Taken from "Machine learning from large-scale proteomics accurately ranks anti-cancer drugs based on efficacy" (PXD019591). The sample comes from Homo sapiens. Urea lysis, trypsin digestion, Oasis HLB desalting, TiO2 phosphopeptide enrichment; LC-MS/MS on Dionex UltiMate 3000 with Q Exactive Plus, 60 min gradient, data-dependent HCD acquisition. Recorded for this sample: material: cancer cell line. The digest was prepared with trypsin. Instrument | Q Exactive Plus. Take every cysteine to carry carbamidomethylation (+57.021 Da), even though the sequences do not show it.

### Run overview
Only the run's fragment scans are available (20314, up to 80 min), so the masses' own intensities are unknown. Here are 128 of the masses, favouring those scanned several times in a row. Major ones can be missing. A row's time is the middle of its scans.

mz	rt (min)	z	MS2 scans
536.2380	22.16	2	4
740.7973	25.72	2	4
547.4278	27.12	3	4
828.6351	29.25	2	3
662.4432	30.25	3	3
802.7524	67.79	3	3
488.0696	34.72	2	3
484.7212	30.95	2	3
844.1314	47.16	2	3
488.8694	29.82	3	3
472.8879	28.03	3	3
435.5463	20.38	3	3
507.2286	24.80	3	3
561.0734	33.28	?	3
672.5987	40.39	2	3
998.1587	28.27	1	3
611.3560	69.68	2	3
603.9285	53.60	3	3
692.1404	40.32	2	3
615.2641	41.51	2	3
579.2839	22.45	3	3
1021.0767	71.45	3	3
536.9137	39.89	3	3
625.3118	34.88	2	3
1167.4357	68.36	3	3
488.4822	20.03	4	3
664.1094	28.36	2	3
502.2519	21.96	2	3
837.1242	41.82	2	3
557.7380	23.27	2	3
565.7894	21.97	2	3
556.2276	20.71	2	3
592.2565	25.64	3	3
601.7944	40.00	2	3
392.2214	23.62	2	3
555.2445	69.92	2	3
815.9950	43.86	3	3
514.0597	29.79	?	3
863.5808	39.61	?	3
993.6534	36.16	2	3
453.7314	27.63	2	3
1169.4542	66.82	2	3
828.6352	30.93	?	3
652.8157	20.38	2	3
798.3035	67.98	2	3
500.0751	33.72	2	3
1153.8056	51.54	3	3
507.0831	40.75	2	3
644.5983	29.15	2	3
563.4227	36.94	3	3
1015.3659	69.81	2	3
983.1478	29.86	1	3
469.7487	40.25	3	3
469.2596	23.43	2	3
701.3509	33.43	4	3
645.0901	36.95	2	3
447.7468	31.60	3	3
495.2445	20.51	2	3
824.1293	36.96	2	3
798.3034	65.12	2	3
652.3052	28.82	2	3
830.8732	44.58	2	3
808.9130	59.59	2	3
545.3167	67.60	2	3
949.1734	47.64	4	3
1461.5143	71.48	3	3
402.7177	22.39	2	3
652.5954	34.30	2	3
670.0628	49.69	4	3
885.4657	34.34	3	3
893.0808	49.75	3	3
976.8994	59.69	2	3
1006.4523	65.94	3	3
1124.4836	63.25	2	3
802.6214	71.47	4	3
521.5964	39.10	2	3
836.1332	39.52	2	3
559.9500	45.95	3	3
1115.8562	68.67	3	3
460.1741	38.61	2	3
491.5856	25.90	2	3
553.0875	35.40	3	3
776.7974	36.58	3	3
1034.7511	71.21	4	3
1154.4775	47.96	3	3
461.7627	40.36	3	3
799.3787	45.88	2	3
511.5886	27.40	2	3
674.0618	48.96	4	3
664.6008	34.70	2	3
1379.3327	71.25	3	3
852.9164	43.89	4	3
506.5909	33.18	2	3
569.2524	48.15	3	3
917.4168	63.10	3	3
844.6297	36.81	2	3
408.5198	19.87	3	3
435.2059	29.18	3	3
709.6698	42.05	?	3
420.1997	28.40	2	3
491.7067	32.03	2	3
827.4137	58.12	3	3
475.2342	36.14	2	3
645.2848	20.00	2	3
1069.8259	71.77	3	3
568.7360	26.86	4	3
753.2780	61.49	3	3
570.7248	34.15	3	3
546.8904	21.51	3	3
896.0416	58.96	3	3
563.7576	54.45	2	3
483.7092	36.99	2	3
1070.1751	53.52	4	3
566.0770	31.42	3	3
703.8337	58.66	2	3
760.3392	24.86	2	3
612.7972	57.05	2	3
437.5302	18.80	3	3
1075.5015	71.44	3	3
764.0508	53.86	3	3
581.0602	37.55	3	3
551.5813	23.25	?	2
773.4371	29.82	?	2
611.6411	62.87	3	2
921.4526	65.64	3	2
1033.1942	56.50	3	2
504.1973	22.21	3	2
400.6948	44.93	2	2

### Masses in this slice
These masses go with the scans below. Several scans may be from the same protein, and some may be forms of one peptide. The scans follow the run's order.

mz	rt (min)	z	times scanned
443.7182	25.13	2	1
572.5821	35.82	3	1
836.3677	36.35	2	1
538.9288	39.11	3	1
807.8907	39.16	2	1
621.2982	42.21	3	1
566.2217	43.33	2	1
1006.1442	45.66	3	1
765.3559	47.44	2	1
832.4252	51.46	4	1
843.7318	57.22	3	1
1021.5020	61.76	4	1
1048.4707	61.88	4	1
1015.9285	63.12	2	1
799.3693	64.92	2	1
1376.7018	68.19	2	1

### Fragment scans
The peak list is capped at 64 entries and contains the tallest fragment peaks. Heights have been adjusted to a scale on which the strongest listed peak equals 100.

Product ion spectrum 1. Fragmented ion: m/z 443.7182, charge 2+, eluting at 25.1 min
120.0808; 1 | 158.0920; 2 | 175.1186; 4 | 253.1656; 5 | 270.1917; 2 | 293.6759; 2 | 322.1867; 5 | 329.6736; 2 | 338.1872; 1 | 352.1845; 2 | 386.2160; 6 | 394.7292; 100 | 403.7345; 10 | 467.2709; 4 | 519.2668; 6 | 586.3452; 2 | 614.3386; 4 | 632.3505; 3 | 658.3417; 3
Sequence: unknown

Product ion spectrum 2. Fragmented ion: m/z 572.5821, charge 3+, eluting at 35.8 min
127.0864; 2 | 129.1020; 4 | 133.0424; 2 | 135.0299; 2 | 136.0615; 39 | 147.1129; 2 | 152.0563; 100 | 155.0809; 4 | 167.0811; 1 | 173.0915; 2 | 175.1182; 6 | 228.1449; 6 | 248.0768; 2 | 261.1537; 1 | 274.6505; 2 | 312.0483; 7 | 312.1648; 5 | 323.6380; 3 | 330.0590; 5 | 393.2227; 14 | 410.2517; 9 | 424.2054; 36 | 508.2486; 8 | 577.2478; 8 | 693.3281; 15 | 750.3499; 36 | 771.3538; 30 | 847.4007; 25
Sequence: RAS(+79.97)LSCGGPGGQDFAR, high or RASLS(+79.97)CGGPGGQDFAR, very low
The peaks do not settle the modification site.
From: HMG box-containing protein 1 (HBP1, O60381)
Fragment ions, assuming the first:
127.0864	GP-CO internal
133.0424	C(cam) immonium
155.0809	GP internal
175.1182	y1
228.1449	b2
393.2227	y3
410.2517	b4-H3PO4
424.2054	y8++
508.2486	y4
577.2478	b5-H2O
693.3281	y6
750.3499	y7
771.3538	b8-H3PO4
847.4007	y8

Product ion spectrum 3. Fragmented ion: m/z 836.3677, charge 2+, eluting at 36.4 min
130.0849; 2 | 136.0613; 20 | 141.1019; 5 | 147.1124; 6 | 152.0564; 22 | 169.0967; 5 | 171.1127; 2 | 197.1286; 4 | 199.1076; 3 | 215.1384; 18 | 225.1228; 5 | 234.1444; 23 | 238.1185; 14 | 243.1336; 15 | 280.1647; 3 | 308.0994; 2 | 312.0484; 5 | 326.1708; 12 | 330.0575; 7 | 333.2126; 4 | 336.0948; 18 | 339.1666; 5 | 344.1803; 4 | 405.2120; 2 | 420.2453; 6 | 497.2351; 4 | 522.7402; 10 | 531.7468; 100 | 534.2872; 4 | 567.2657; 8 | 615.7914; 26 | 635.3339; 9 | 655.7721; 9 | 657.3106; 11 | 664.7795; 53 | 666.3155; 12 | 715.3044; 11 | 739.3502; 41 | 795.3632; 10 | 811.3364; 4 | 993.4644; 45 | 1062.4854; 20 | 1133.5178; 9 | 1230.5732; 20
Sequence: ELTPAS(+79.97)PTCTNSVSK, very high
From: DNA excision repair protein ERCC-5 (ERCC5, P28715)
Fragment ions:
130.0849	y1-NH3
141.1019	PA-CO internal
147.1124	y1
169.0967	PA internal
171.1127	TP-CO internal
199.1076	TP internal
215.1384	a2
225.1228	b2-H2O
234.1444	y2
243.1336	b2
326.1708	b3-H2O
333.2126	y3
336.0948	PAS(+79.97) internal
344.1803	b3
420.2453	y4
497.2351	y9++
531.7468	y10-H3PO4++
534.2872	y5
567.2657	y11-H3PO4++
615.7914	y12-H3PO4++
635.3339	y6
655.7721	y12-H2O++
664.7795	y12++
666.3155	y13-H3PO4++
715.3044	y13++
795.3632	y7
993.4644	y9
1062.4854	y10-H3PO4
1133.5178	y11-H3PO4
1230.5732	y12-H3PO4

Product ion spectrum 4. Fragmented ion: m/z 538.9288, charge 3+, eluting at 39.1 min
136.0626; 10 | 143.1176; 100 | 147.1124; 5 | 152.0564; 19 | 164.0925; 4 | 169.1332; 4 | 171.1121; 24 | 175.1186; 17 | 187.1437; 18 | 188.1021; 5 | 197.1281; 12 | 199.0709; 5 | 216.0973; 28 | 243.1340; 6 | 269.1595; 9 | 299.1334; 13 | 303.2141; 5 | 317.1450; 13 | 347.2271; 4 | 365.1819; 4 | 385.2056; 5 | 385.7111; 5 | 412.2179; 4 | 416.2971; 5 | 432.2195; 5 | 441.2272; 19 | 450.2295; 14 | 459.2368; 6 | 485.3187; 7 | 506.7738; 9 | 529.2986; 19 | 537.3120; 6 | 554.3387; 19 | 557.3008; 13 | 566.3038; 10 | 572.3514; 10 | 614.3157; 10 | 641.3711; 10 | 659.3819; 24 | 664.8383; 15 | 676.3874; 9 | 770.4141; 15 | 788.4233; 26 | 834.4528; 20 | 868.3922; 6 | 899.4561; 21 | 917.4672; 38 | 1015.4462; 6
Sequence: GITNTLEESSS(+79.97)LKR, high or GITNTLEESS(+79.97)SLKR, very low
The peaks do not settle the modification site.
From: DNA excision repair protein ERCC-5 (ERCC5, P28715)
Fragment ions, assuming the first:
143.1176	a2
171.1121	b2
175.1186	y1
188.1021	TN-CO internal
216.0973	TN internal
243.1340	LE internal
299.1334	TNT-H2O internal
303.2141	y2
317.1450	TNT internal
416.2971	y3
459.2368	y8-H3PO4++
485.3187	y4-H3PO4
566.3038	y10-H3PO4++
572.3514	y5-H3PO4
659.3819	y6-H3PO4
788.4233	y7-H3PO4
868.3922	y7-H2O
917.4672	y8-H3PO4
1015.4462	y8

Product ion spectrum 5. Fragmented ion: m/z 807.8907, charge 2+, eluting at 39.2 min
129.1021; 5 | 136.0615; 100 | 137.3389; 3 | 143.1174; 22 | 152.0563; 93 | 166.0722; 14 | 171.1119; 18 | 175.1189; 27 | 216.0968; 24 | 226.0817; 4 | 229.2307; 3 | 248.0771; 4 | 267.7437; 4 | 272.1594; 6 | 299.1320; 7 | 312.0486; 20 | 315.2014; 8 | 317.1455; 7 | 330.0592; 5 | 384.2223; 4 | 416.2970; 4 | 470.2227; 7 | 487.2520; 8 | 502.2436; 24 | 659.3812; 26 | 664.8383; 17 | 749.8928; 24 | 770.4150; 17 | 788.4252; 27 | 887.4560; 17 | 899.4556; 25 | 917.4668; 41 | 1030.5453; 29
Sequence: GITNTLEESSS(+79.97)LKR, low or GITNTLEESS(+79.97)SLKR, very low or GITNTLEES(+79.97)SSLKR, very low
The peaks do not settle the modification site.
From: DNA excision repair protein ERCC-5 (ERCC5, P28715)
Fragment ions, assuming the first:
143.1174	a2
171.1119	b2
175.1189	y1
272.1594	b3
299.1320	TNT-H2O internal
317.1455	TNT internal
416.2970	y3
470.2227	b5-NH3
487.2520	b5
659.3812	y6-H3PO4
788.4252	y7-H3PO4
917.4668	y8-H3PO4
1030.5453	y9-H3PO4

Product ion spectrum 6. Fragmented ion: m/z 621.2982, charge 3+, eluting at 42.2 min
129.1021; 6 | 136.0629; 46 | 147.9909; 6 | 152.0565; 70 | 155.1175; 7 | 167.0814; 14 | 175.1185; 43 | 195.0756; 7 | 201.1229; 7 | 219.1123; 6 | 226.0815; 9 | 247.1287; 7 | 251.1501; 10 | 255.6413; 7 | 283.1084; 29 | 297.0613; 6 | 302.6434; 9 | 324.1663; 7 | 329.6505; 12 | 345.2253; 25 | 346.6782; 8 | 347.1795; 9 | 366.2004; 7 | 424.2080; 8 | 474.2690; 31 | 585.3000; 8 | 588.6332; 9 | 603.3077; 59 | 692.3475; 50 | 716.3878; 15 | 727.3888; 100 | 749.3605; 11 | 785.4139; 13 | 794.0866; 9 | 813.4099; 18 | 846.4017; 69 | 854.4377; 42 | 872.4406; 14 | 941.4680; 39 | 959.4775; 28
Sequence: LHNQQALSSS(+79.97)IEEGLR, moderate or LHNQQALSS(+79.97)SIEEGLR, very low or LHNQQALS(+79.97)SSIEEGLR, very low
The peaks do not settle the modification site.
From: E3 ubiquitin-protein ligase RING1 (RING1, Q06587)
Fragment ions, assuming the first:
175.1185	y1
247.1287	b4++
251.1501	b2
302.6434	b5-NH3++
345.2253	y3
346.6782	b6++
347.1795	b3-H2O
474.2690	y4
585.3000	y5-H2O
588.6332	prec-H3PO4+++
603.3077	y5
692.3475	b6
716.3878	y6
749.3605	y13++
785.4139	y7-H3PO4
872.4406	y8-H3PO4
959.4775	y9-H3PO4

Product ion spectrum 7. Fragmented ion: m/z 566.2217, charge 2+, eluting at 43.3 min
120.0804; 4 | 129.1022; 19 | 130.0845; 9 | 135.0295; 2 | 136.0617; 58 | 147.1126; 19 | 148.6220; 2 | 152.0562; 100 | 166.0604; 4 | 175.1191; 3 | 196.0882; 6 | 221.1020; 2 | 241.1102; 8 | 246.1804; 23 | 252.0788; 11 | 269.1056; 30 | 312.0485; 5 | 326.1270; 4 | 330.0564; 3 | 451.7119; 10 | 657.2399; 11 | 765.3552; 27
Sequence: MHGMS(+79.97)FDVK, very high
From: DNA excision repair protein ERCC-5 (ERCC5, P28715)
Fragment ions:
120.0804	F immonium
129.1022	y1-H2O
130.0845	y1-NH3
147.1126	y1
241.1102	a2
246.1804	y2
269.1056	b2
326.1270	b3
451.7119	y8-H3PO4++
765.3552	y7-H3PO4

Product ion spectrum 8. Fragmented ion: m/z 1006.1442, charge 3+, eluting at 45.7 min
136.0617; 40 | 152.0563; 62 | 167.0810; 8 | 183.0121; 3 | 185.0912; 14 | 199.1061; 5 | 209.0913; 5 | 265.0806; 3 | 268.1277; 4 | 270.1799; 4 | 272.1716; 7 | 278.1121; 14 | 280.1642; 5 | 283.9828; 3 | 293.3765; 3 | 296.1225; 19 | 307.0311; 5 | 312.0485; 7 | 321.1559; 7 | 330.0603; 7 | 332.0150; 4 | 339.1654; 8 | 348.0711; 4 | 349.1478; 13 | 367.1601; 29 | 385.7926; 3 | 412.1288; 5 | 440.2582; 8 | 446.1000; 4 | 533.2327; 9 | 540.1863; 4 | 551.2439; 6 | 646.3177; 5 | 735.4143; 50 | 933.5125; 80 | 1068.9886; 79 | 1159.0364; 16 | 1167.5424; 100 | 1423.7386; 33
Sequence: EPSAPSIPTPAYQSS(+79.97)PAGGHAPTPPTPAPR, very low or EPSAPSIPTPAY(+79.97)QSSPAGGHAPTPPTPAPR, very low or EPSAPSIPTPAYQS(+79.97)SPAGGHAPTPPTPAPR, very low
The peaks do not settle the modification site.
From: Programmed cell death 6-interacting protein (PDCD6IP, Q8WUM4), if the peptide is right
Fragment ions, assuming the first:
167.0810	PS-H2O internal
185.0912	PS internal
199.1061	a2
209.0913	b2-H2O
272.1716	y2
296.1225	b3-H2O
367.1601	b4-H2O
440.2582	y4
551.2439	b6-H2O
735.4143	y7
933.5125	y9
1068.9886	y21++
1159.0364	y23-H2O++
1423.7386	y15

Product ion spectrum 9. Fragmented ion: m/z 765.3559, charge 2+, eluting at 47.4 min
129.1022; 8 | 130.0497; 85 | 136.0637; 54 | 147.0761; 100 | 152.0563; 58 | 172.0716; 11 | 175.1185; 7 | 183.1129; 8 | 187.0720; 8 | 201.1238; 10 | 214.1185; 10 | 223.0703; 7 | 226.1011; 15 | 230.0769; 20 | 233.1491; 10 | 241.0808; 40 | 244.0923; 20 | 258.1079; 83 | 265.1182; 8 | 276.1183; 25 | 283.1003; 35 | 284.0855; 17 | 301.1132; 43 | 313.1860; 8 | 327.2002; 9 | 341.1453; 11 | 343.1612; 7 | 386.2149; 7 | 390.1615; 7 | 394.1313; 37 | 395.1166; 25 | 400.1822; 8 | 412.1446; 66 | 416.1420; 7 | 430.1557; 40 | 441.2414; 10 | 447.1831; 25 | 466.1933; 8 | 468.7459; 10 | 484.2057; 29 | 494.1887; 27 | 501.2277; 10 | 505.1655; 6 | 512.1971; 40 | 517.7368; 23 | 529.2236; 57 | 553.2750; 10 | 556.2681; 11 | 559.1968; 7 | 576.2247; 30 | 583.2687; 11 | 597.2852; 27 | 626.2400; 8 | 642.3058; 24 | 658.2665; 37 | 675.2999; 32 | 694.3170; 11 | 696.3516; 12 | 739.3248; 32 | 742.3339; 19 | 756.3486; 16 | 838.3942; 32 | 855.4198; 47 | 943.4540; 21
Sequence: not identified

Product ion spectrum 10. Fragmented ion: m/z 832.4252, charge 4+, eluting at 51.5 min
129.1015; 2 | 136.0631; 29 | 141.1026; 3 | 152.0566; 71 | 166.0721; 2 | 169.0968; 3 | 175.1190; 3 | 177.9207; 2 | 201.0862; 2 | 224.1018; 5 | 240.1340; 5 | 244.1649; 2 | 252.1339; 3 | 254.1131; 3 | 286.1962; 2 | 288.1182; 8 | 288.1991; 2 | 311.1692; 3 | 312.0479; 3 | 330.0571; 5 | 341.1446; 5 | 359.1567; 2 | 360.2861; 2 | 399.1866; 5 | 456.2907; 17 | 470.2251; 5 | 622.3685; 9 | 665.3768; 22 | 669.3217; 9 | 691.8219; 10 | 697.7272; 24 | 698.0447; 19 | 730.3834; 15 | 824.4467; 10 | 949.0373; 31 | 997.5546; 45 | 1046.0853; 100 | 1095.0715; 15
Sequence: ESAAPAAAPTAEAPPPSVVTRPEPQALPS(+79.97)PAIR, high
From: Probable ATP-dependent RNA helicase DDX17 (DDX17, Q92841)
Fragment ions:
141.1026	AP-CO internal
169.0968	AP internal
175.1190	y1
201.0862	AE internal
240.1340	AAP internal
288.1182	b3
288.1991	y2
311.1692	AAPA internal
341.1446	b4-H2O
359.1567	b4
399.1866	PTAE internal
456.2907	y4
470.2251	PTAEA internal
622.3685	y6-H3PO4
669.3217	b8
698.0447	y19+++
730.3834	y20+++
949.0373	y18-H3PO4++
997.5546	y19-H3PO4++
1046.0853	y20-H3PO4++
1095.0715	y20++

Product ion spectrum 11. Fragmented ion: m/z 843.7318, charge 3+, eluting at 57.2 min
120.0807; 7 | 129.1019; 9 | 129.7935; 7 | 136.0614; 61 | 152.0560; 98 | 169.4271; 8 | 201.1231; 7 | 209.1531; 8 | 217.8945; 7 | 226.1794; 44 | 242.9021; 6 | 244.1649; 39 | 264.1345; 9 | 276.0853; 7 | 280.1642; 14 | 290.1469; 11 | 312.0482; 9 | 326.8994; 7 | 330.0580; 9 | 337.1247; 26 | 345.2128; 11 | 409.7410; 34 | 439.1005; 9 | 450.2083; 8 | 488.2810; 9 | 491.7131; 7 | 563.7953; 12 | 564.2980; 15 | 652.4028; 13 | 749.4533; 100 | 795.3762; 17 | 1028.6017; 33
Sequence: LSPFHGSS(+79.97)PPQSTPLS(+79.97)PPPLTPK, low or LSPFHGSSPPQST(+79.97)PLS(+79.97)PPPLTPK, very low or LS(+79.97)PFHGSSPPQSTPLS(+79.97)PPPLTPK, very low or LSPFHGS(+79.97)SPPQSTPLS(+79.97)PPPLTPK, very low
The peaks do not settle the modification site.
From: Dedicator of cytokinesis protein 5 (DOCK5, Q9H7D0), if the peptide is right
Fragment ions, assuming the first:
120.0807	F immonium
129.1019	y1-H2O
201.1231	b2
244.1649	y2
280.1642	b3-H2O
345.2128	y3
409.7410	y8-H3PO4++
563.7953	y10++
564.2980	y10++ isotope
652.4028	y6
749.4533	y7
795.3762	b8-H3PO4

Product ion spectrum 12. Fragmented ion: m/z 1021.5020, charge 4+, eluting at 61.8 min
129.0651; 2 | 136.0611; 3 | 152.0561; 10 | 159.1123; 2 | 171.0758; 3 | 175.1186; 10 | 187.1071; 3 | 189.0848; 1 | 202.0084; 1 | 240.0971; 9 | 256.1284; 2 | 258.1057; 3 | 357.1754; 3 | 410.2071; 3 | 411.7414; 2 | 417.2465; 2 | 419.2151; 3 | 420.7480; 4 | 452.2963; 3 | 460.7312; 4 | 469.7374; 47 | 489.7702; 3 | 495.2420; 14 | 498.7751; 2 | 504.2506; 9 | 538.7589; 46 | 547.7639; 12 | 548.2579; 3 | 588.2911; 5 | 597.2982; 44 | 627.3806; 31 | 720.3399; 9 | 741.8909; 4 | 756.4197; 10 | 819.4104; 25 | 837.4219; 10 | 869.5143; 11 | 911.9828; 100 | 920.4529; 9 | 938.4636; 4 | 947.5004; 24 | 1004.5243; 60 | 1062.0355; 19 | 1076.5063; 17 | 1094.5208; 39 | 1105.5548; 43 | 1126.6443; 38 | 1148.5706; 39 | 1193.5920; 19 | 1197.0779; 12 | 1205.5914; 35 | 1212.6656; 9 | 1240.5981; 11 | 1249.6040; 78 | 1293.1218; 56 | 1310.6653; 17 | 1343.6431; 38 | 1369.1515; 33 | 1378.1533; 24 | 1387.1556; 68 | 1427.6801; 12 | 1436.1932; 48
Sequence: RLS(+79.97)ITSVTSSVVSTSSNSSDNAPSRPGSDGSILEPLLER, moderate or RLSIT(+79.97)SVTSSVVSTSSNSSDNAPSRPGSDGSILEPLLER, very low or RLSITS(+79.97)VTSSVVSTSSNSSDNAPSRPGSDGSILEPLLER, very low
The peaks do not settle the modification site.
From: Dedicator of cytokinesis protein 5 (DOCK5, Q9H7D0)
Fragment ions, assuming the first:
159.1123	SV-CO internal
171.0758	TS-H2O internal
175.1186	y1
187.1071	SV internal
189.0848	TS internal
256.1284	APS internal
410.2071	b7-H2O++
417.2465	y3
419.2151	b7++
420.7480	b8-H3PO4++
452.2963	b4-H3PO4
460.7312	b8-H2O++
469.7374	b8++
504.2506	b9-H2O++
547.7639	b10-H2O++
548.2579	b10-NH3++
597.2982	b11-H2O++
627.3806	y5
720.3399	b6-H2O
741.8909	y14++
756.4197	y6
819.4104	b7-H2O
837.4219	b7
869.5143	y7
911.9828	y17++
920.4529	b8-H2O
938.4636	b8
947.5004	y18++
1004.5243	y19++
1062.0355	y20++
1094.5208	b10-H2O
1105.5548	y21++
1126.6443	y10
1193.5920	b11-H2O
1197.0779	y23-H2O++
1240.5981	y24-H2O++
1249.6040	y24++
1293.1218	y25++
1310.6653	b12
1343.6431	y26++
1369.1515	b27-H2O++
1378.1533	b27++
1387.1556	y27++
1427.6801	y28-H2O++

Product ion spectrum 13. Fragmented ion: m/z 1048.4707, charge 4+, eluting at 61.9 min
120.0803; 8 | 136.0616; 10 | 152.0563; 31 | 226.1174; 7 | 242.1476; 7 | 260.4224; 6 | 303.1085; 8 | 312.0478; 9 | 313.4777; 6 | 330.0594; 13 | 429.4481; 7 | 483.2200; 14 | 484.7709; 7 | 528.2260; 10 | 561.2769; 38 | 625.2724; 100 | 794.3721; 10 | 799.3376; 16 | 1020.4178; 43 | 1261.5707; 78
Sequence: none found

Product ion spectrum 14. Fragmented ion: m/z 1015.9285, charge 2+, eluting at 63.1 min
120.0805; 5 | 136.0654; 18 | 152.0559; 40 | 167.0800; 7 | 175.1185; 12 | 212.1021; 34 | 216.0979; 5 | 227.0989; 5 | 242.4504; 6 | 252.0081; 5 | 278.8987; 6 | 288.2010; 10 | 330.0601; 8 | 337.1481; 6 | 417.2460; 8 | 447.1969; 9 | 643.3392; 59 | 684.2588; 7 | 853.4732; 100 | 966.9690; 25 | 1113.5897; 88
Sequence: PNPS(+79.97)STSS(+79.97)PYPLPEEIR, very low or PNPSS(+79.97)TSS(+79.97)PYPLPEEIR, very low or PNPSSTS(+79.97)S(+79.97)PYPLPEEIR, very low or PNPSST(+79.97)SS(+79.97)PYPLPEEIR, very low
The peaks do not settle the modification site.
From: Src kinase-associated phosphoprotein 2 (SKAP2, O75563), if the peptide is right
Fragment ions, assuming the first:
175.1185	y1
212.1021	b2
288.2010	y2
417.2460	y3
643.3392	y5
853.4732	y7
1113.5897	y9

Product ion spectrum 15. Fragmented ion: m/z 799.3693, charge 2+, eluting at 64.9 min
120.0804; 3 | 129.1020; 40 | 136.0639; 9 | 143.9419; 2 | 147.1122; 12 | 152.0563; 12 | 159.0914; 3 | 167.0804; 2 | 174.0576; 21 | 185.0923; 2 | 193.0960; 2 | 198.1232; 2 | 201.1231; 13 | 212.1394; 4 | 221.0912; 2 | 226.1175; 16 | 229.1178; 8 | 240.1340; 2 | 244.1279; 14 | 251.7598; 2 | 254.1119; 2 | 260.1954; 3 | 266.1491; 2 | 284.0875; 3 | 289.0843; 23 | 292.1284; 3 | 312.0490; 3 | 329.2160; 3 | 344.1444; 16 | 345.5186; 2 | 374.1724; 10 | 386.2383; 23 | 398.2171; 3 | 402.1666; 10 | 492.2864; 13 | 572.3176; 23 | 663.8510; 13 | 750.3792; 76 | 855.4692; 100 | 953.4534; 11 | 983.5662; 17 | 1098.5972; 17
Sequence: (+42.01)-MDLDKPSVWGS(+79.97)LK, very high
From: Multiple C2 and transmembrane domain-containing protein 2 (MCTP2, Q6DN12)
Fragment ions:
129.1020	y1-H2O
147.1122	y1
159.0914	W immonium
167.0804	PS-H2O internal
174.0576	b1
185.0923	PS internal
201.1231	DL-CO internal
229.1178	DL internal
244.1279	DK internal
260.1954	y2
289.0843	b2
329.2160	y3-H3PO4
344.1444	DLD internal
374.1724	a3
386.2383	y4-H3PO4
402.1666	b3
492.2864	y9-H3PO4++
572.3176	y5-H3PO4
663.8510	y12-H3PO4++
750.3792	prec-H3PO4++
855.4692	y8-H3PO4
953.4534	y8
983.5662	y9-H3PO4
1098.5972	y10-H3PO4

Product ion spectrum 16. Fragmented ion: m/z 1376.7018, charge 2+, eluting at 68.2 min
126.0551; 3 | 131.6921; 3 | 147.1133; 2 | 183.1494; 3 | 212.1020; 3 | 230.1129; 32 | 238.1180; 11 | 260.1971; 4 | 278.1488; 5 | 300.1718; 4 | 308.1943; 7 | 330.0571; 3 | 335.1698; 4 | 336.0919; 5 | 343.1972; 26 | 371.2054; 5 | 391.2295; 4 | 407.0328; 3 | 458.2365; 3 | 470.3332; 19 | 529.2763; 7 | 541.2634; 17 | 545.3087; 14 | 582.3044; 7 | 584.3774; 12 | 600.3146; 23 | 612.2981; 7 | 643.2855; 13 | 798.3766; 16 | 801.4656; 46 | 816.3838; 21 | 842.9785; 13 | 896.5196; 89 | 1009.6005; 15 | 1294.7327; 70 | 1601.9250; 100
Sequence: TQLWASEPGT(+79.97)PPLPTSLPSQNPILK, high or TQLWAS(+79.97)EPGTPPLPTSLPSQNPILK, very low
The peaks do not settle the modification site.
From: Serrate RNA effector molecule homolog (SRRT, Q9BXP5)
Fragment ions, assuming the first:
147.1133	y1
212.1020	b2-H2O
230.1129	b2
260.1971	y2
300.1718	LW internal
308.1943	PPL internal
343.1972	b3
371.2054	LWA internal
458.2365	LWAS internal
470.3332	y4
529.2763	b4
582.3044	b5-H2O
584.3774	y5
600.3146	b5
643.2855	PGT(+79.97)PPL internal
798.3766	b7-H2O
801.4656	y15++
816.3838	b7
842.9785	y16-H3PO4++
896.5196	y8
1009.6005	y9
1294.7327	y12
1601.9250	y15

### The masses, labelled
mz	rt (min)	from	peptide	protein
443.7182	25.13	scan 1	not assigned	-
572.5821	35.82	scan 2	RAS(+79.97)LSCGGPGGQDFAR (site uncertain)	HBP1
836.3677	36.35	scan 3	ELTPAS(+79.97)PTCTNSVSK	ERCC5
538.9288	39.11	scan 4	GITNTLEESSS(+79.97)LKR (site uncertain)	ERCC5
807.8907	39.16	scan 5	GITNTLEESSS(+79.97)LKR (site uncertain)	ERCC5
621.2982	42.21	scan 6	LHNQQALSSS(+79.97)IEEGLR (site uncertain)	RING1
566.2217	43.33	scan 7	MHGMS(+79.97)FDVK	ERCC5
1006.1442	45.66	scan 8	EPSAPSIPTPAYQSS(+79.97)PAGGHAPTPPTPAPR (only a guess)	PDCD6IP, if the peptide is right
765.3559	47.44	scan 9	not assigned	-
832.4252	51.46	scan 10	ESAAPAAAPTAEAPPPSVVTRPEPQALPS(+79.97)PAIR	DDX17
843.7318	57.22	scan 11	LSPFHGSS(+79.97)PPQSTPLS(+79.97)PPPLTPK (only a guess)	DOCK5, if the peptide is right
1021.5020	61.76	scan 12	RLS(+79.97)ITSVTSSVVSTSSNSSDNAPSRPGSDGSILEPLLER (site uncertain)	DOCK5
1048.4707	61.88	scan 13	not assigned	-
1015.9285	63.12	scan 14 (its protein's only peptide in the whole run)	PNPS(+79.97)STSS(+79.97)PYPLPEEIR (only a guess)	SKAP2, if the peptide is right (rests on one peptide)
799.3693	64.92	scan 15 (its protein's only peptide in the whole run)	(+42.01)-MDLDKPSVWGS(+79.97)LK	MCTP2 (rests on one peptide)
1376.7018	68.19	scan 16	TQLWASEPGT(+79.97)PPLPTSLPSQNPILK (site uncertain)	SRRT

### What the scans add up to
- Scans 3, 4, 5 and 7: 3 peptides of DNA excision repair protein ERCC-5 (ERCC5, P28715). These scans cover residues 314-322, 521-535 and 1059-1072 of its 1186 residues.